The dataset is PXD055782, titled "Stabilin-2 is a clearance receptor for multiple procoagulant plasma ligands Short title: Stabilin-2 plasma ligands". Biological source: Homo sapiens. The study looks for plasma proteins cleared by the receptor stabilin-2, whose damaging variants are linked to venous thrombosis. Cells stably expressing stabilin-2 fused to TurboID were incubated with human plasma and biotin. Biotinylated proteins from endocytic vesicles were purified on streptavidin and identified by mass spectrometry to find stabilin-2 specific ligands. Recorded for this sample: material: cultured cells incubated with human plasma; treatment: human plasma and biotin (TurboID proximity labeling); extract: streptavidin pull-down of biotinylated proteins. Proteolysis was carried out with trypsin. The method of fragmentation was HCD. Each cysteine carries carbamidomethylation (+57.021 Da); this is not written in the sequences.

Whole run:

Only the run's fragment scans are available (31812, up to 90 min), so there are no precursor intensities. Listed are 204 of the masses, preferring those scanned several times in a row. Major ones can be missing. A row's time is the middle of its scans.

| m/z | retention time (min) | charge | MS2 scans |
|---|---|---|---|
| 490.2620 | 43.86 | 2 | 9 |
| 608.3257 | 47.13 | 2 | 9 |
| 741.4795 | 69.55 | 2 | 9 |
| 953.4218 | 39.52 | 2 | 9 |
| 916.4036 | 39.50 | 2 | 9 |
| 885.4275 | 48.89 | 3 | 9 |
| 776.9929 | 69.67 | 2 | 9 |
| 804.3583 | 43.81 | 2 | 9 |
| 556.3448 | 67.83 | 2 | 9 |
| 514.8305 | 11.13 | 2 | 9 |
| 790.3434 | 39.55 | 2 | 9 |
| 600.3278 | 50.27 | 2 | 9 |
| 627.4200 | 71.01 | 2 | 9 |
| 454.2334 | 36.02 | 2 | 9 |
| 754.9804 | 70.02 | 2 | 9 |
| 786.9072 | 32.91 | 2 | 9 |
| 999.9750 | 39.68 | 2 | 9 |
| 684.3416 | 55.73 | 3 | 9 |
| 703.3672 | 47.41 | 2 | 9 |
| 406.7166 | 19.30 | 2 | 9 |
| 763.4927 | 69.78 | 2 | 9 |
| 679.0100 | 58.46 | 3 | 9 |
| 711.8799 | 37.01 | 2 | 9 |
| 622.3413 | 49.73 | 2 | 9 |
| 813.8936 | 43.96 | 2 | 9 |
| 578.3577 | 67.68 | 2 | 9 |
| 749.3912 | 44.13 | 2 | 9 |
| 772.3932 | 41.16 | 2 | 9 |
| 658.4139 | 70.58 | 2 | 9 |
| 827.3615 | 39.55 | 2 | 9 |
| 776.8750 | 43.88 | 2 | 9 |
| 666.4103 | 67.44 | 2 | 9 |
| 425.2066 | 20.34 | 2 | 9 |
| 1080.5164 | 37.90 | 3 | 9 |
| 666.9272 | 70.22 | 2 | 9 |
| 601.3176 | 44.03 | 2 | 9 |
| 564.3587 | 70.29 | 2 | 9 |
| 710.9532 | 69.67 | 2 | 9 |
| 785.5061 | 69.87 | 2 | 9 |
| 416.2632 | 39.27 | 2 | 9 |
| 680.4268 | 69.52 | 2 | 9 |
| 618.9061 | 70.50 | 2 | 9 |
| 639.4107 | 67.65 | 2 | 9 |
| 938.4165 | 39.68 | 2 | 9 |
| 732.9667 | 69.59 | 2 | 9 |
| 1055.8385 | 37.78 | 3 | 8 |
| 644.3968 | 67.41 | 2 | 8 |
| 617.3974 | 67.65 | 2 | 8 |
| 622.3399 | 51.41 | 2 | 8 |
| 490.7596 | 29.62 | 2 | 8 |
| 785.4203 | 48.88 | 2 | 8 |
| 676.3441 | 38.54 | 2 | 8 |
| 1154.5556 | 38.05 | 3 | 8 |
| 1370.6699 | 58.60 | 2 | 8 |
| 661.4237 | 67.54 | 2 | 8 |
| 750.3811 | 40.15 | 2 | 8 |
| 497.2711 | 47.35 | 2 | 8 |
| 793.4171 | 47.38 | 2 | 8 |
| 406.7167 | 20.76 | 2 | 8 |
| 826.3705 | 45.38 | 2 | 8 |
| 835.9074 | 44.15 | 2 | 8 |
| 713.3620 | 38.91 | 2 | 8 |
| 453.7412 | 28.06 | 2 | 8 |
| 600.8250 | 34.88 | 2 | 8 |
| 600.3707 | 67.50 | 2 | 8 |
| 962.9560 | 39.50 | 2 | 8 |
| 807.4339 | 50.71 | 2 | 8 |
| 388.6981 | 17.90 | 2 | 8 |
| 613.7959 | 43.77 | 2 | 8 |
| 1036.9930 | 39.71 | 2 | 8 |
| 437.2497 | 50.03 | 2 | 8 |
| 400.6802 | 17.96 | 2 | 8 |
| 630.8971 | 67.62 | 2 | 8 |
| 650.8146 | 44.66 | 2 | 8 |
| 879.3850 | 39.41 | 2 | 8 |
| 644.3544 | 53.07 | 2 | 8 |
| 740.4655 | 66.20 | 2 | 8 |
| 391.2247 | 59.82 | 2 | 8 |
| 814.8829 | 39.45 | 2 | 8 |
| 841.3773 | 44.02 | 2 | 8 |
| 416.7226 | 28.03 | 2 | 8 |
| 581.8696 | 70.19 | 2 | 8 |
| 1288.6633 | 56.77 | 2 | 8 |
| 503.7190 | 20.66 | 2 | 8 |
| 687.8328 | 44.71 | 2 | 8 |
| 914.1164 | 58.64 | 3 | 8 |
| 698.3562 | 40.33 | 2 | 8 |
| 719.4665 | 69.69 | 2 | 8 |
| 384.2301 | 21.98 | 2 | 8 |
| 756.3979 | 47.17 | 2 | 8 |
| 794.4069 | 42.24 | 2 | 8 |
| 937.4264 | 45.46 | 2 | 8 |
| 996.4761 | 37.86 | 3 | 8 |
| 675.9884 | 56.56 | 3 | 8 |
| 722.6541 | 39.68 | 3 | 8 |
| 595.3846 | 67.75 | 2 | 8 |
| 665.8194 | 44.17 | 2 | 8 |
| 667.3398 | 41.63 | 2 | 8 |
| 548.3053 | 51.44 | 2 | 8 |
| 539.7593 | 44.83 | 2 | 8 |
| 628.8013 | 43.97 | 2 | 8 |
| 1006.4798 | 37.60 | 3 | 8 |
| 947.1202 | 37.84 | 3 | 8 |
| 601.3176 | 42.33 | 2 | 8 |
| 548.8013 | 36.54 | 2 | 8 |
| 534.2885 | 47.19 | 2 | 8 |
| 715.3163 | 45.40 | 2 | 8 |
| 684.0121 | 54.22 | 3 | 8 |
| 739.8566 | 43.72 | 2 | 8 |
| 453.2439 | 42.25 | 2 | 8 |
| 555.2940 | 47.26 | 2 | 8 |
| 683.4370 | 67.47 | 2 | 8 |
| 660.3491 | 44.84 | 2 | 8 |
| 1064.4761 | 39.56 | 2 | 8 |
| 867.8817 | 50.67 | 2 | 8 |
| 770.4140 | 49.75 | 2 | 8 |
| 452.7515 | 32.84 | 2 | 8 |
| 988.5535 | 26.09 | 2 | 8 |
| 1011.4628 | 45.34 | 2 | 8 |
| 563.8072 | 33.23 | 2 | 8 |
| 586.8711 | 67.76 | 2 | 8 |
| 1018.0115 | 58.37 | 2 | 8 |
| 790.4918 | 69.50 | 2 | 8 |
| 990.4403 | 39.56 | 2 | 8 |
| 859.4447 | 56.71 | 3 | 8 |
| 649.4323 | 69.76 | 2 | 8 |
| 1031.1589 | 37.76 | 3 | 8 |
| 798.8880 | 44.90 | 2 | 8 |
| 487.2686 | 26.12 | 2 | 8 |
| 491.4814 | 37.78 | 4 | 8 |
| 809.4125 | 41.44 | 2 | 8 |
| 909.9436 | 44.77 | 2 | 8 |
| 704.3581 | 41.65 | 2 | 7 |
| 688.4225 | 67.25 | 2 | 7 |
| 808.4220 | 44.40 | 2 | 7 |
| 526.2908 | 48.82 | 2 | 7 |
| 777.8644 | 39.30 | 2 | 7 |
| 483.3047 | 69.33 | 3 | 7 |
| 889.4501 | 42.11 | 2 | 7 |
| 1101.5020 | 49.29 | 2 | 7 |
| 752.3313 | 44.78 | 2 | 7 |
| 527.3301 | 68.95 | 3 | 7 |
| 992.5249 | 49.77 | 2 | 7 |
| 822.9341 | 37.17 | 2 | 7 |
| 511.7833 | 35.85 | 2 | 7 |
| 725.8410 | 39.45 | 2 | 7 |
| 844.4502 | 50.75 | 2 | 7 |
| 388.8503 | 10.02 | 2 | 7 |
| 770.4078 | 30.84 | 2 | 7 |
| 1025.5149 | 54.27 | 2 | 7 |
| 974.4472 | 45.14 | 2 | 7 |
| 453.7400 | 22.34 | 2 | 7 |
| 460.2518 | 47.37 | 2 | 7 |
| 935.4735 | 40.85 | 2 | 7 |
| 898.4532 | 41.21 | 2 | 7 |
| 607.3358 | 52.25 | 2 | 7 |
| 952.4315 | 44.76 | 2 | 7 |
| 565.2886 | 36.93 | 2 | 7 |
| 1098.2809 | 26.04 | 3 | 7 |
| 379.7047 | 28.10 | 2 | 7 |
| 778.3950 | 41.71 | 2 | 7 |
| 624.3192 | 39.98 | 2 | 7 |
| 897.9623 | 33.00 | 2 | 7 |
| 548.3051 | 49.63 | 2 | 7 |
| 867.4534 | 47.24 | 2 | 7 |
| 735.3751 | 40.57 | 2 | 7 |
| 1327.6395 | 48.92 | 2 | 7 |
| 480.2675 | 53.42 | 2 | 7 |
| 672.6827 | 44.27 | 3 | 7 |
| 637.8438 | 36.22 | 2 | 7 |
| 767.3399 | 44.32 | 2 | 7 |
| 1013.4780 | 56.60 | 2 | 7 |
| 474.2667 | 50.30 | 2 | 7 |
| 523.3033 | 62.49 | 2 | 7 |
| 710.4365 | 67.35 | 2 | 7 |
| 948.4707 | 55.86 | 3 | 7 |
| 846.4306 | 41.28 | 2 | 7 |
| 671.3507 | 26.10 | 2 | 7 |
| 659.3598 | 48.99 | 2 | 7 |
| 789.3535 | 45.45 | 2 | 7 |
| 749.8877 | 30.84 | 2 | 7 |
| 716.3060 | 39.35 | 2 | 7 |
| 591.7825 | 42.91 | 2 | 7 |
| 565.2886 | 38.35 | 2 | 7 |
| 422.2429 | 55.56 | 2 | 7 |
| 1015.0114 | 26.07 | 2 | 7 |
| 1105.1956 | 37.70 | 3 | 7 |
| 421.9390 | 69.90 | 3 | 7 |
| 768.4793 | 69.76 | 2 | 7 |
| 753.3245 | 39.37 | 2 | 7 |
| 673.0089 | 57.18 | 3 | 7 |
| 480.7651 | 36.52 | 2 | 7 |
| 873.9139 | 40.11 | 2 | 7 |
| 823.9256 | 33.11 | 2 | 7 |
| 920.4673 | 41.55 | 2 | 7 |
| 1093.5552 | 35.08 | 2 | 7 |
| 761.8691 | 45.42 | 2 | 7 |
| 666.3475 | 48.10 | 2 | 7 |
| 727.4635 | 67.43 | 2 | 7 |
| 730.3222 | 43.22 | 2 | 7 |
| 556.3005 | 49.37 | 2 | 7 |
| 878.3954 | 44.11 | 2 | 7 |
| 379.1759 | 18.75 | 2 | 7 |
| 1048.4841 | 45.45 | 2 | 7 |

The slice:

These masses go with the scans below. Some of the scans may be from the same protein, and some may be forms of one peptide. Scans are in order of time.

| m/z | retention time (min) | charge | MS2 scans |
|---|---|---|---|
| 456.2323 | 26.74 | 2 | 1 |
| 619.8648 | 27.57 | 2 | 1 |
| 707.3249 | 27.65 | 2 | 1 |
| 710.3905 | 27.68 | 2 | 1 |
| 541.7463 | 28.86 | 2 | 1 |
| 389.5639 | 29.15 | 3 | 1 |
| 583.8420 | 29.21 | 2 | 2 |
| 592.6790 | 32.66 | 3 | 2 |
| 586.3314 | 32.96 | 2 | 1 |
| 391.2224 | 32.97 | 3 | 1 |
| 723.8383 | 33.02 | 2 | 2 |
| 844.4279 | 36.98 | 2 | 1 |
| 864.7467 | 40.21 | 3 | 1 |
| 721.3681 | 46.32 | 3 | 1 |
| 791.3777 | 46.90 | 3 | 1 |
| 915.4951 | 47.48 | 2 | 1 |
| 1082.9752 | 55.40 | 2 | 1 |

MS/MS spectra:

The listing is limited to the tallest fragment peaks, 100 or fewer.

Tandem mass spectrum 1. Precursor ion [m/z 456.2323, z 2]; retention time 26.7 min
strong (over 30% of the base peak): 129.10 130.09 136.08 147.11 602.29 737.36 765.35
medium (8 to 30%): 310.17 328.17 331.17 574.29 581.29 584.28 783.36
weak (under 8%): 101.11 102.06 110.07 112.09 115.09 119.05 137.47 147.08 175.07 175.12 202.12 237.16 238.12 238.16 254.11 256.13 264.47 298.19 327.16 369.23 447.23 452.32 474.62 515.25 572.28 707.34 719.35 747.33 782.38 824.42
Proposed sequence: SSRPSSYK 0.99
Source protein: Apolipoprotein(a) (LPA, P08519)
Marked peaks: 101.11 K immonium, 112.09 R-NH3 immonium, 129.10 y1-H2O, 130.09 y1-NH3, 136.08 Y immonium, 147.08 a2, 147.11 y1, 175.07 b2, 310.17 y2, 331.17 b3, 447.23 parent-H2O 2+, 515.25 b5, 574.29 a6, 581.29 y5, 584.28 b6-H2O, 602.29 b6, 737.36 a7, 747.33 b7-H2O, 765.35 b7, 824.42 y7

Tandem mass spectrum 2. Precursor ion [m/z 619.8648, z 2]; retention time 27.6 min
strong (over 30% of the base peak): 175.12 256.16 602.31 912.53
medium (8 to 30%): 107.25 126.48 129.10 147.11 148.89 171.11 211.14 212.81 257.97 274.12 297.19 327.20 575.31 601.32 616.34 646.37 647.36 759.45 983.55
Proposed sequence: AALAPAKESPRK 0.90
Source protein: Treacle protein (TCOF1, Q13428)
Marked peaks: 129.10 y1-H2O, 147.11 y1, 256.16 b3, 327.20 b4, 616.34 y5, 912.53 y8, 983.55 y9

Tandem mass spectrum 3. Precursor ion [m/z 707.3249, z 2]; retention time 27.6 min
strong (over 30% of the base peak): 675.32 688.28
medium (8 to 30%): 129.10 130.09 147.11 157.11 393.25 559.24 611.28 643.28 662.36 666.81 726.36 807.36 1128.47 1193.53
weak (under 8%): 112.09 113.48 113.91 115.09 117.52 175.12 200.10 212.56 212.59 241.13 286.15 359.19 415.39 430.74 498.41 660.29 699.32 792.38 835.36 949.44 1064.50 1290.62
Proposed sequence: RESGEEFRM[Oxidation]EK 0.99
Source protein: Alpha-2-macroglobulin receptor-associated protein (LRPAP1, P30533)
Marked peaks: 112.09 R-NH3 immonium, 129.10 y1-H2O, 130.09 y1-NH3, 147.11 y1, 286.15 b2, 359.19 y3-CH4SO, 559.24 b5, 660.29 a6, 662.36 y5-CH4SO, 675.32 parent-CH4SO 2+, 688.28 b6, 726.36 y5, 807.36 a7, 835.36 b7, 1064.50 y9-CH4SO, 1193.53 y10-CH4SO

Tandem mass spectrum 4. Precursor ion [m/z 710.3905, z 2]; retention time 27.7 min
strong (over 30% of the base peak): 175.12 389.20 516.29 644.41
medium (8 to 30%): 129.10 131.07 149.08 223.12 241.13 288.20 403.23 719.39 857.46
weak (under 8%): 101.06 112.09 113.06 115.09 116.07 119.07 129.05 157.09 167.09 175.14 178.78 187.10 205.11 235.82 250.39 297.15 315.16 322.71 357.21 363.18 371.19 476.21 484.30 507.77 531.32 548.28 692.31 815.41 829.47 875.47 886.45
Proposed sequence: no confident match

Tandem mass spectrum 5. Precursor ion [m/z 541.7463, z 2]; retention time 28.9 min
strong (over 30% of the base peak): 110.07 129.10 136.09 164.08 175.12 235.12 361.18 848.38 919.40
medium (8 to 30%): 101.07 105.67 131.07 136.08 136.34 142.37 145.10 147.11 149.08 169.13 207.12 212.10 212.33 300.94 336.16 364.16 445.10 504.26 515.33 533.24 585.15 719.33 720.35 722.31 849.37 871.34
Proposed sequence: [Delta:H(2)C(2)]-HAESVGDGER 0.85
Source protein: Alpha-2-macroglobulin receptor-associated protein (LRPAP1, P30533)
Marked peaks: 110.07 H immonium, 136.09 a1, 164.08 b1, 175.12 y1, 207.12 a2, 235.12 b2, 336.16 a3, 361.18 y3, 364.16 b3, 533.24 y5, 719.33 y7, 722.31 b7, 848.38 y8, 919.40 y9

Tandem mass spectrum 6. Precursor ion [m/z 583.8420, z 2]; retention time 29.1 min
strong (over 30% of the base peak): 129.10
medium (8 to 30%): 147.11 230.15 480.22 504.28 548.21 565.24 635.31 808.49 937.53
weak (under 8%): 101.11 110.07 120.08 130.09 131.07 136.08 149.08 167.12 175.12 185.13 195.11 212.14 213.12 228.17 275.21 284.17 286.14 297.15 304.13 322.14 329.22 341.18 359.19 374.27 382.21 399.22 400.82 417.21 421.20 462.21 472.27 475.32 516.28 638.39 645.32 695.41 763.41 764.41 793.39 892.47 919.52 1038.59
Proposed sequence: TKELGYTVKK 0.99
Source protein: Alpha-2-macroglobulin receptor-associated protein (LRPAP1, P30533)
Marked peaks: 101.11 K immonium, 129.10 y1-H2O, 130.09 y1-NH3, 136.08 Y immonium, 147.11 y1, 212.14 b2-H2O, 213.12 b2-NH3, 230.15 b2, 275.21 y2, 304.13 int GYT-H2O, 322.14 int GYT, 329.22 int TVK, 341.18 b3-H2O, 359.19 b3, 374.27 y3, 421.20 int GYTV, 472.27 b4, 475.32 y4, 638.39 y5, 695.41 y6, 808.49 y7, 892.47 b8, 919.52 y8-H2O, 937.53 y8

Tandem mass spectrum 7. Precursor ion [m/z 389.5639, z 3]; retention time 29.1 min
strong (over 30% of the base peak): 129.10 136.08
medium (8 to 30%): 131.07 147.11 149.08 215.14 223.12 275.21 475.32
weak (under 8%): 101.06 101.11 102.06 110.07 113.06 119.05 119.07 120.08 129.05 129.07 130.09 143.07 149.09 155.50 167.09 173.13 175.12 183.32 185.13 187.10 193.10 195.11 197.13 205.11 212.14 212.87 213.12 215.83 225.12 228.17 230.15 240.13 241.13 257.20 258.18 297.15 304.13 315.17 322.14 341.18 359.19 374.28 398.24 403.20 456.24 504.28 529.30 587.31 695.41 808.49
The same neutral mass as scan 6, in a different charge state and at about the same time. Recurring here: that scan's b2, b3, y1, y2, y3, y4, y6 and y7.
Proposed sequence: TKELGYTVKK 0.99
Source protein: Alpha-2-macroglobulin receptor-associated protein (LRPAP1, P30533)
Marked peaks: 101.11 K immonium, 102.06 E immonium, 129.10 y1-H2O, 130.09 y1-NH3, 136.08 Y immonium, 147.11 y1, 212.14 b2-H2O, 213.12 b2-NH3, 230.15 b2, 257.20 y2-H2O, 258.18 y2-NH3, 275.21 y2, 304.13 int GYT-H2O, 322.14 int GYT, 341.18 b3-H2O, 359.19 b3, 374.28 y3, 475.32 y4, 529.30 b5, 695.41 y6, 808.49 y7

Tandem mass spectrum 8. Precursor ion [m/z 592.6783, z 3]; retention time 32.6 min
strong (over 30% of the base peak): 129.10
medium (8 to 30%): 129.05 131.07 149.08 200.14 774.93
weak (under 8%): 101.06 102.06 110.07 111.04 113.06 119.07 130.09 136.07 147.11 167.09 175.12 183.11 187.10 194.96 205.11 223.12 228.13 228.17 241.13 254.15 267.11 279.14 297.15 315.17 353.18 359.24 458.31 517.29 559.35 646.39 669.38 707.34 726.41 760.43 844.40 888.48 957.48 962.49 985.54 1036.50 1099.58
Proposed sequence: VKPPVRNPQNSTVLAR 0.99
Source protein: Treacle protein (TCOF1, Q13428)
Marked peaks: 175.12 y1, 228.17 b2, 359.24 y3, 458.31 y4, 559.35 y5, 646.39 y6, 669.38 y12-NH3 2+, 726.41 y13 2+, 760.43 y7, 774.93 y14 2+, 888.48 y8, 985.54 y9, 1099.58 y10

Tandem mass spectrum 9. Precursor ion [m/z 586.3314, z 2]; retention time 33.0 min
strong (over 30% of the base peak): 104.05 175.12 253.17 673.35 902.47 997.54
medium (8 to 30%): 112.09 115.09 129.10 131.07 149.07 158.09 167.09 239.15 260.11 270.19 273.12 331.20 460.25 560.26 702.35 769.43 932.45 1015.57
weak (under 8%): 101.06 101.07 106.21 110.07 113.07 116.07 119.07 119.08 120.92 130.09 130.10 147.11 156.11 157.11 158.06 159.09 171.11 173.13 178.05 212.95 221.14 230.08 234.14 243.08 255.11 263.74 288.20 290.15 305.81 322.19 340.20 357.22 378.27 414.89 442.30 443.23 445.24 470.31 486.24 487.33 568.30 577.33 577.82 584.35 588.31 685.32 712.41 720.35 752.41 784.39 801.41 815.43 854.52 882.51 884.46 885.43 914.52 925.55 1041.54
Proposed sequence: LRSINQGLDR 0.99
Source protein: Alpha-2-macroglobulin receptor-associated protein (LRPAP1, P30533)
Marked peaks: 101.07 Q immonium, 112.09 R-NH3 immonium, 157.11 y1-H2O, 158.09 y1-NH3, 171.11 int GL, 175.12 y1, 253.17 b2-NH3, 270.19 b2, 273.12 y2-NH3, 290.15 y2, 340.20 b3-NH3, 357.22 b3, 443.23 y4-NH3, 460.25 y4, 470.31 b4, 577.82 parent-NH3 2+, 584.35 b5, 588.31 y5, 685.32 y6-NH3, 702.35 y6, 712.41 b6, 752.41 b7-NH3, 769.43 b7, 815.43 y7, 854.52 a8, 882.51 b8, 884.46 y8-H2O, 885.43 y8-NH3, 902.47 y8, 997.54 b9, 1041.54 y9-NH3

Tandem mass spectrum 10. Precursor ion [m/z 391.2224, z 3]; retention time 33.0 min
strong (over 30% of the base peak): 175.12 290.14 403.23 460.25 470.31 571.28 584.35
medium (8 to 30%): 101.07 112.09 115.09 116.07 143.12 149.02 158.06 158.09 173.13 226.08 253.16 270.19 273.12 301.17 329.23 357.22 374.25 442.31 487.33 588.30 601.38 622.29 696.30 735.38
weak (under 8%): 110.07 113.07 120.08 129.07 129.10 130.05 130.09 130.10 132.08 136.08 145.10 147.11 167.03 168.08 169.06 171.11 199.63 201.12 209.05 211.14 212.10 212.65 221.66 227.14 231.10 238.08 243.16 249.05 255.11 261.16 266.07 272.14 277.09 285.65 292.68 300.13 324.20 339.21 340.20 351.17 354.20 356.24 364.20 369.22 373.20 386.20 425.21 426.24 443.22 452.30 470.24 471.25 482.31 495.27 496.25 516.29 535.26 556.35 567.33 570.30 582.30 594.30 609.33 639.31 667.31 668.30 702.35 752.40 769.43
The same neutral mass as scan 9, at another charge and at about the same time. Shared peaks include that scan's b4, b5, b7, y1, y2, y4, y5 and y6.
Proposed sequence: LRSINQGLDR 0.99
Source protein: Alpha-2-macroglobulin receptor-associated protein (LRPAP1, P30533)
Marked peaks: 101.07 Q immonium, 112.09 R-NH3 immonium, 143.12 int GL-CO, 158.09 y1-NH3, 171.11 int GL, 173.13 int SI-CO, 175.12 y1, 201.12 int SI, 253.16 b2-NH3, 270.19 b2, 272.14 y2-H2O, 273.12 y2-NH3, 285.65 y5-H2O 2+, 290.14 y2, 292.68 b5 2+, 300.13 int NQG, 329.23 a3, 339.21 b3-H2O, 340.20 b3-NH3, 357.22 b3, 386.20 y3-NH3, 403.23 y3, 442.31 a4, 443.22 y4-NH3, 452.30 b4-H2O, 460.25 y4, 470.31 b4, 556.35 a5, 567.33 b5-NH3, 570.30 y5-H2O, 571.28 y5-NH3, 584.35 b5, 588.30 y5, 702.35 y6, 752.40 b7-NH3, 769.43 b7

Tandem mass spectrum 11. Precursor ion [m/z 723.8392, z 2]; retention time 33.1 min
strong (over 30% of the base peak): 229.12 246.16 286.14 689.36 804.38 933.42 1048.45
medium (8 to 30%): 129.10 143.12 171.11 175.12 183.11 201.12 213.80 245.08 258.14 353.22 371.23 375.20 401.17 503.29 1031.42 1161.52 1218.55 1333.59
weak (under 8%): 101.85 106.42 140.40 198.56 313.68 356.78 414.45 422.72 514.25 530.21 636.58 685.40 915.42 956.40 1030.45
Proposed sequence: LDGLDEDGEKEAR 0.99
Source protein: Alpha-2-macroglobulin receptor-associated protein (LRPAP1, P30533)
Marked peaks: 143.12 int GL-CO, 171.11 int GL, 175.12 y1, 201.12 a2, 229.12 b2, 245.08 int DE, 246.16 y2, 258.14 a3, 286.14 b3, 375.20 y3, 503.29 y4, 514.25 b5, 689.36 y6, 804.38 y7, 915.42 y8-H2O, 933.42 y8, 1031.42 y9-NH3, 1048.45 y9, 1218.55 y11, 1333.59 y12

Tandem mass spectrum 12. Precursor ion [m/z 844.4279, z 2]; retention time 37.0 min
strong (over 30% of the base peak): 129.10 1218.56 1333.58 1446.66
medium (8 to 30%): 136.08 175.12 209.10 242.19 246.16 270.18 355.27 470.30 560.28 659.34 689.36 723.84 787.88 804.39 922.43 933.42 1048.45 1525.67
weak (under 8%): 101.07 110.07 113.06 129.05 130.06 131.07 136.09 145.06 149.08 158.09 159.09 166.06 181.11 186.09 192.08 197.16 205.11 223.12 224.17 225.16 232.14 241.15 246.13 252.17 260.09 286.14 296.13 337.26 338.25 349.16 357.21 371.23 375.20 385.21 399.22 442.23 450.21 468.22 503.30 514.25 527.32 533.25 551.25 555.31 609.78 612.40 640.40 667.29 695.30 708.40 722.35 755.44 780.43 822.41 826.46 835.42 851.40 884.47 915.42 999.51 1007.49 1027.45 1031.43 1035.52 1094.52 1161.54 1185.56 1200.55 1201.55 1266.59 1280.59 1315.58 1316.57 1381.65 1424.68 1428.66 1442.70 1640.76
Compared with scan 11, the neutral mass is about 241.18 Da heavier. Recurring here: that scan's y3, y4, y6, y7, y8, y9, y11 and y12. Shifted by that mass: that scan's b2 to 470.30 (b4 here), b3 to 527.32 (b5 here).
Proposed sequence: LKLDGLDEDGEKEAR 0.99
Source protein: Alpha-2-macroglobulin receptor-associated protein (LRPAP1, P30533)
Marked peaks: 158.09 y1-NH3, 175.12 y1, 224.17 b2-H2O, 225.16 b2-NH3, 242.19 b2, 246.16 y2, 286.14 int LDG, 337.26 b3-H2O, 338.25 b3-NH3, 355.27 b3, 357.21 int KLD, 375.20 y3, 399.22 int LDGL, 470.30 b4, 503.30 y4, 527.32 b5, 609.78 y11 2+, 612.40 a6, 640.40 b6, 667.29 y12 2+, 689.36 y6, 723.84 y13 2+, 787.88 y14 2+, 804.39 y7, 835.42 parent-H2O 2+, 884.47 b8, 915.42 y8-H2O, 933.42 y8, 999.51 b9, 1031.43 y9-NH3, 1048.45 y9, 1161.54 y10, 1185.56 b11, 1200.55 y11-H2O, 1218.56 y11, 1315.58 y12-H2O, 1333.58 y12, 1424.68 b13-H2O, 1428.66 y13-H2O, 1442.70 b13, 1446.66 y13

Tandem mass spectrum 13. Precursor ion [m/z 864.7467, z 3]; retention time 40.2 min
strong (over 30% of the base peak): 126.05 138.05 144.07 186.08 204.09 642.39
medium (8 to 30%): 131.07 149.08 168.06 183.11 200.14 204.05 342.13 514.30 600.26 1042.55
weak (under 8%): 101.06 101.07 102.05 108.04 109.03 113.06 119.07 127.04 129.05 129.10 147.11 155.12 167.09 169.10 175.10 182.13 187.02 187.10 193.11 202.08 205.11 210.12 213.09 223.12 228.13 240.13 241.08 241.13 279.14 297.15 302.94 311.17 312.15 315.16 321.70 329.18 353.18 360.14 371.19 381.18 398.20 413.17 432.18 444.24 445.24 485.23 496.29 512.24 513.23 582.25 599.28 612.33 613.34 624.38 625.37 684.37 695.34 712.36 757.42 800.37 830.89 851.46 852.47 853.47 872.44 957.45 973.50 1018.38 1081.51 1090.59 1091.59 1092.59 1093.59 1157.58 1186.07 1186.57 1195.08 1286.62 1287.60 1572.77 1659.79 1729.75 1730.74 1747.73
Proposed sequence: QVTSNSLSGTQEDGLDDPRLEK and O-linked sugar of composition HexNAc1 (+203.079 Da), position not fixed by the fragments 0.90
Source protein: Alpha-2-macroglobulin receptor-associated protein (LRPAP1, P30533)
Marked peaks: 101.07 a1, 102.05 E immonium, 129.10 y1-H2O, 138.05 HexNAc fragment, 144.07 HexNAc fragment, 147.11 y1, 168.06 HexNAc-2H2O, 186.08 HexNAc-H2O, 200.14 a2, 202.08 int SN, 204.09 HexNAc, 210.12 b2-H2O, 213.09 int DP, 228.13 b2, 297.15 int NSL-H2O, 311.17 b3-H2O, 312.15 b3-NH3, 315.16 int NSL, 321.70 y5 2+, 329.18 b3, 398.20 b4-H2O, 496.29 int PRLE, 512.24 b5-H2O, 513.23 b5-NH3, 599.28 b6-H2O, 600.26 b6-NH3, 624.38 y5-H2O, 625.37 y5-NH3, 642.39 y5, 712.36 b7-H2O, 757.42 y6, 800.37 b8-NH3, 872.44 y7, 957.45 b10-H2O, 1042.55 y9, 1081.51 y20 2+, 1157.58 y10, 1195.08 Y0 2+, 1286.62 y11, 1572.77 y14, 1659.79 y15, 1729.75 b17-H2O, 1730.74 b17-NH3, 1747.73 b17

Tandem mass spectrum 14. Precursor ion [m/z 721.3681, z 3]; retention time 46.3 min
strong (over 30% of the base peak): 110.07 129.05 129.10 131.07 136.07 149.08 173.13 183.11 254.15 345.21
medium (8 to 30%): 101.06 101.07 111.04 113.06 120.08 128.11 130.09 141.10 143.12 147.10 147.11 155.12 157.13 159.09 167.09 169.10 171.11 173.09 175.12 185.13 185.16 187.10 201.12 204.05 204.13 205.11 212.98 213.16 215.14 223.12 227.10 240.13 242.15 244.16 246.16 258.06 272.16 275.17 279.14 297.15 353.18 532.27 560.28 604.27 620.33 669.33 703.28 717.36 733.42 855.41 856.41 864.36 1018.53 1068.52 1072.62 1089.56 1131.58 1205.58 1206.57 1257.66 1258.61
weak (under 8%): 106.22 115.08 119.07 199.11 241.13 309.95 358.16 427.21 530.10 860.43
Proposed sequence: VTAVALTDSVHNVWHQEAGK 0.98
Source protein: Cotranscriptional regulator ARB2A (ARB2A, Q8WUF8)
Marked peaks: 101.07 Q immonium, 110.07 H immonium, 129.10 y1-H2O, 130.09 y1-NH3, 147.11 y1, 159.09 W immonium, 173.13 a2, 183.11 b2-H2O, 201.12 b2, 204.13 y2, 242.15 int AVA, 244.16 a3, 254.15 b3-H2O, 272.16 b3, 275.17 y3, 532.27 y5, 669.33 y6, 855.41 y7, 1068.52 y9, 1205.58 y10

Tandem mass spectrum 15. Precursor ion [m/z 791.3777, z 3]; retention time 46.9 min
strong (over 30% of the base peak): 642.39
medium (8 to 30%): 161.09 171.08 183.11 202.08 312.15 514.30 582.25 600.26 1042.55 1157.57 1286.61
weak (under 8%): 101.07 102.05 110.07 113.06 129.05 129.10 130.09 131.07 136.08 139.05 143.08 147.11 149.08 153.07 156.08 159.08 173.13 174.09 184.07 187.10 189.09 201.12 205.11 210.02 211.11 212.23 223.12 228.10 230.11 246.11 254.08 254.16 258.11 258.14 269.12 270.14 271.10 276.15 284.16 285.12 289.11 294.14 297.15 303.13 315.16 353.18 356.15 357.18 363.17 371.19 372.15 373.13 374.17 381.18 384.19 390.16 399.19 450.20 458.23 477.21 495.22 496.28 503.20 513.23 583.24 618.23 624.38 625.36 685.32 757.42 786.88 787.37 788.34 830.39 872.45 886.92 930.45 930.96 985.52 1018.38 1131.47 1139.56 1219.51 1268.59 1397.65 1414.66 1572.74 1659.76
Proposed sequence: [Gln->pyro-Glu]-QVTSNSLSGTQEDGLDDPRLEK 0.99
Source protein: Alpha-2-macroglobulin receptor-associated protein (LRPAP1, P30533)
Marked peaks: 101.07 Q immonium, 102.05 E immonium, 129.10 y1-H2O, 130.09 y1-NH3, 147.11 y1, 159.08 int GT, 161.09 int TS-CO, 171.08 int TS-H2O, 173.13 int VT-CO, 174.09 int SN-CO, 183.11 a2, 184.07 int SN-H2O, 189.09 int TS, 201.12 int VT, 202.08 int SN, 211.11 b2, 228.10 int SGT-H2O, 230.11 int TQ, 246.11 int SGT, 254.16 int PR, 258.11 int QE, 258.14 y2-H2O, 271.10 int SNS-H2O, 276.15 y2, 284.16 a3, 285.12 int TSN-H2O, 289.11 int SNS, 294.14 b3-H2O, 297.15 int NSL-H2O, 303.13 int TSN, 312.15 b3, 315.16 int NSL, 371.19 a4, 373.13 int QED, 374.17 int SGTQ, 381.18 b4-H2O, 390.16 int TSNS, 399.19 b4, 495.22 b5-H2O, 496.28 int PRLE, 513.23 b5, 582.25 b6-H2O, 583.24 b6-NH3, 600.26 b6, 624.38 y5-H2O, 625.36 y5-NH3, 642.39 y5, 757.42 y6, 786.88 y14 2+, 830.39 y15 2+, 872.45 y7, 886.92 y16 2+, 930.45 y17 2+, 930.96 y17 2+ iso1, 985.52 y8, 1042.55 y9, 1139.56 y10-H2O, 1157.57 y10, 1268.59 y11-H2O, 1286.61 y11, 1397.65 y12-NH3, 1414.66 y12, 1572.74 y14, 1659.76 y15

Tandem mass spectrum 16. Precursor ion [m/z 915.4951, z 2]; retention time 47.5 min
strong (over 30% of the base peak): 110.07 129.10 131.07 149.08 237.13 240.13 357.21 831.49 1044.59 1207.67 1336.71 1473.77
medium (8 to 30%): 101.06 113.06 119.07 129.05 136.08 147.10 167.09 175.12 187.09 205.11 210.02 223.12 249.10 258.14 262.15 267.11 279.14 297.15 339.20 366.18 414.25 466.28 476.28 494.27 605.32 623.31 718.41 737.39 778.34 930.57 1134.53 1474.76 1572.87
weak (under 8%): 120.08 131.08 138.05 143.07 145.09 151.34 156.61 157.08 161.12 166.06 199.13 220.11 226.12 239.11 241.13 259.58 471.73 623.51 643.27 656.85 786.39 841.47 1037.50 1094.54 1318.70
Proposed sequence: EKVHEYNVLLETLSR 0.99
Source protein: Alpha-2-macroglobulin receptor-associated protein (LRPAP1, P30533)
Marked peaks: 110.07 H immonium, 136.08 Y immonium, 175.12 y1, 237.13 int VH, 239.11 int HE-CO, 240.13 b2-H2O, 249.10 int HE-H2O, 258.14 b2, 262.15 y2, 267.11 int HE, 339.20 b3-H2O, 357.21 b3, 366.18 int VHE, 466.28 a4, 476.28 y4, 494.27 b4, 605.32 y5, 623.31 b5, 718.41 y6, 737.39 y12 2+, 786.39 b6, 831.49 y7, 930.57 y8, 1044.59 y9, 1207.67 y10, 1318.70 y11-H2O, 1336.71 y11, 1473.77 y12

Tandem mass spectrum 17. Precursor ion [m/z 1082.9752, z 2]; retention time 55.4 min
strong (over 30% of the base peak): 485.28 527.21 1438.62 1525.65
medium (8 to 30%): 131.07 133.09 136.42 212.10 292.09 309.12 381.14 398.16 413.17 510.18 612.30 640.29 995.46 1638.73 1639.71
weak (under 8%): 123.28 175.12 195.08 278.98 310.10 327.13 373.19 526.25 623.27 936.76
Proposed sequence: NPDAEISPWCYTMDPNVR 0.99
Source protein: Apolipoprotein(a) (LPA, P08519)
Marked peaks: 175.12 y1, 195.08 b2-NH3, 212.10 b2, 309.12 b3-H2O, 310.10 b3-NH3, 327.13 b3, 381.14 b4-NH3, 398.16 b4, 413.17 int PDAE, 485.28 y4, 510.18 b5-NH3, 526.25 int PDAEI, 527.21 b5, 612.30 a6, 623.27 b6-NH3, 640.29 b6, 995.46 y8, 1438.62 y11, 1525.65 y12, 1638.73 y13

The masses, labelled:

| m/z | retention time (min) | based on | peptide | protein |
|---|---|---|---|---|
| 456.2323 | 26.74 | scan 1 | SSRPSSYK | LPA |
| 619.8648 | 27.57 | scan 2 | AALAPAKESPRK | TCOF1 |
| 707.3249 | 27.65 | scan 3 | RESGEEFRM[Oxidation]EK | LRPAP1 |
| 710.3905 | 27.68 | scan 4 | unknown | - |
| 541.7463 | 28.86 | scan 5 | [Delta:H(2)C(2)]-HAESVGDGER | LRPAP1 |
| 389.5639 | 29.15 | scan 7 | TKELGYTVKK | LRPAP1 |
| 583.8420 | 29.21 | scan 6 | TKELGYTVKK | LRPAP1 |
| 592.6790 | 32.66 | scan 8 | VKPPVRNPQNSTVLAR | TCOF1 |
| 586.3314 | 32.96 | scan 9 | LRSINQGLDR | LRPAP1 |
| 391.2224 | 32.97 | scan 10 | LRSINQGLDR | LRPAP1 |
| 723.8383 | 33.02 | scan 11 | LDGLDEDGEKEAR | LRPAP1 |
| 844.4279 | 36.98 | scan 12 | LKLDGLDEDGEKEAR | LRPAP1 |
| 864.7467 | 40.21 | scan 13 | QVTSNSLSGTQEDGLDDPRLEK, carrying O-linked sugar of composition HexNAc1 (+203.079 Da) at an undetermined site | LRPAP1 |
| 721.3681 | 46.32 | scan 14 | VTAVALTDSVHNVWHQEAGK | ARB2A |
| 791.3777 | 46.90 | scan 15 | [Gln->pyro-Glu]-QVTSNSLSGTQEDGLDDPRLEK | LRPAP1 |
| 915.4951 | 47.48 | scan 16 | EKVHEYNVLLETLSR | LRPAP1 |
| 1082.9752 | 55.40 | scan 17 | NPDAEISPWCYTMDPNVR | LPA |

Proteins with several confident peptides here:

- Scans 1 and 17: 2 peptides of Apolipoprotein(a) (LPA, P08519). These scans cover residues 1219-1236 and 1866-1873 of its 2040 residues.
- Scans 2 and 8: 2 peptides of Treacle protein (TCOF1, Q13428). These scans cover residues 827-842 and 898-909 of its 1488 residues.
- Scans 3, 5, 6, 7, 9, 10, 11, 12, 13, 15 and 16: 8 peptides of Alpha-2-macroglobulin receptor-associated protein (LRPAP1, P30533). These scans cover residues 48-58, 96-110, 132-153, 181-195, 228-237, 307-316 and 331-340 of its 357 residues.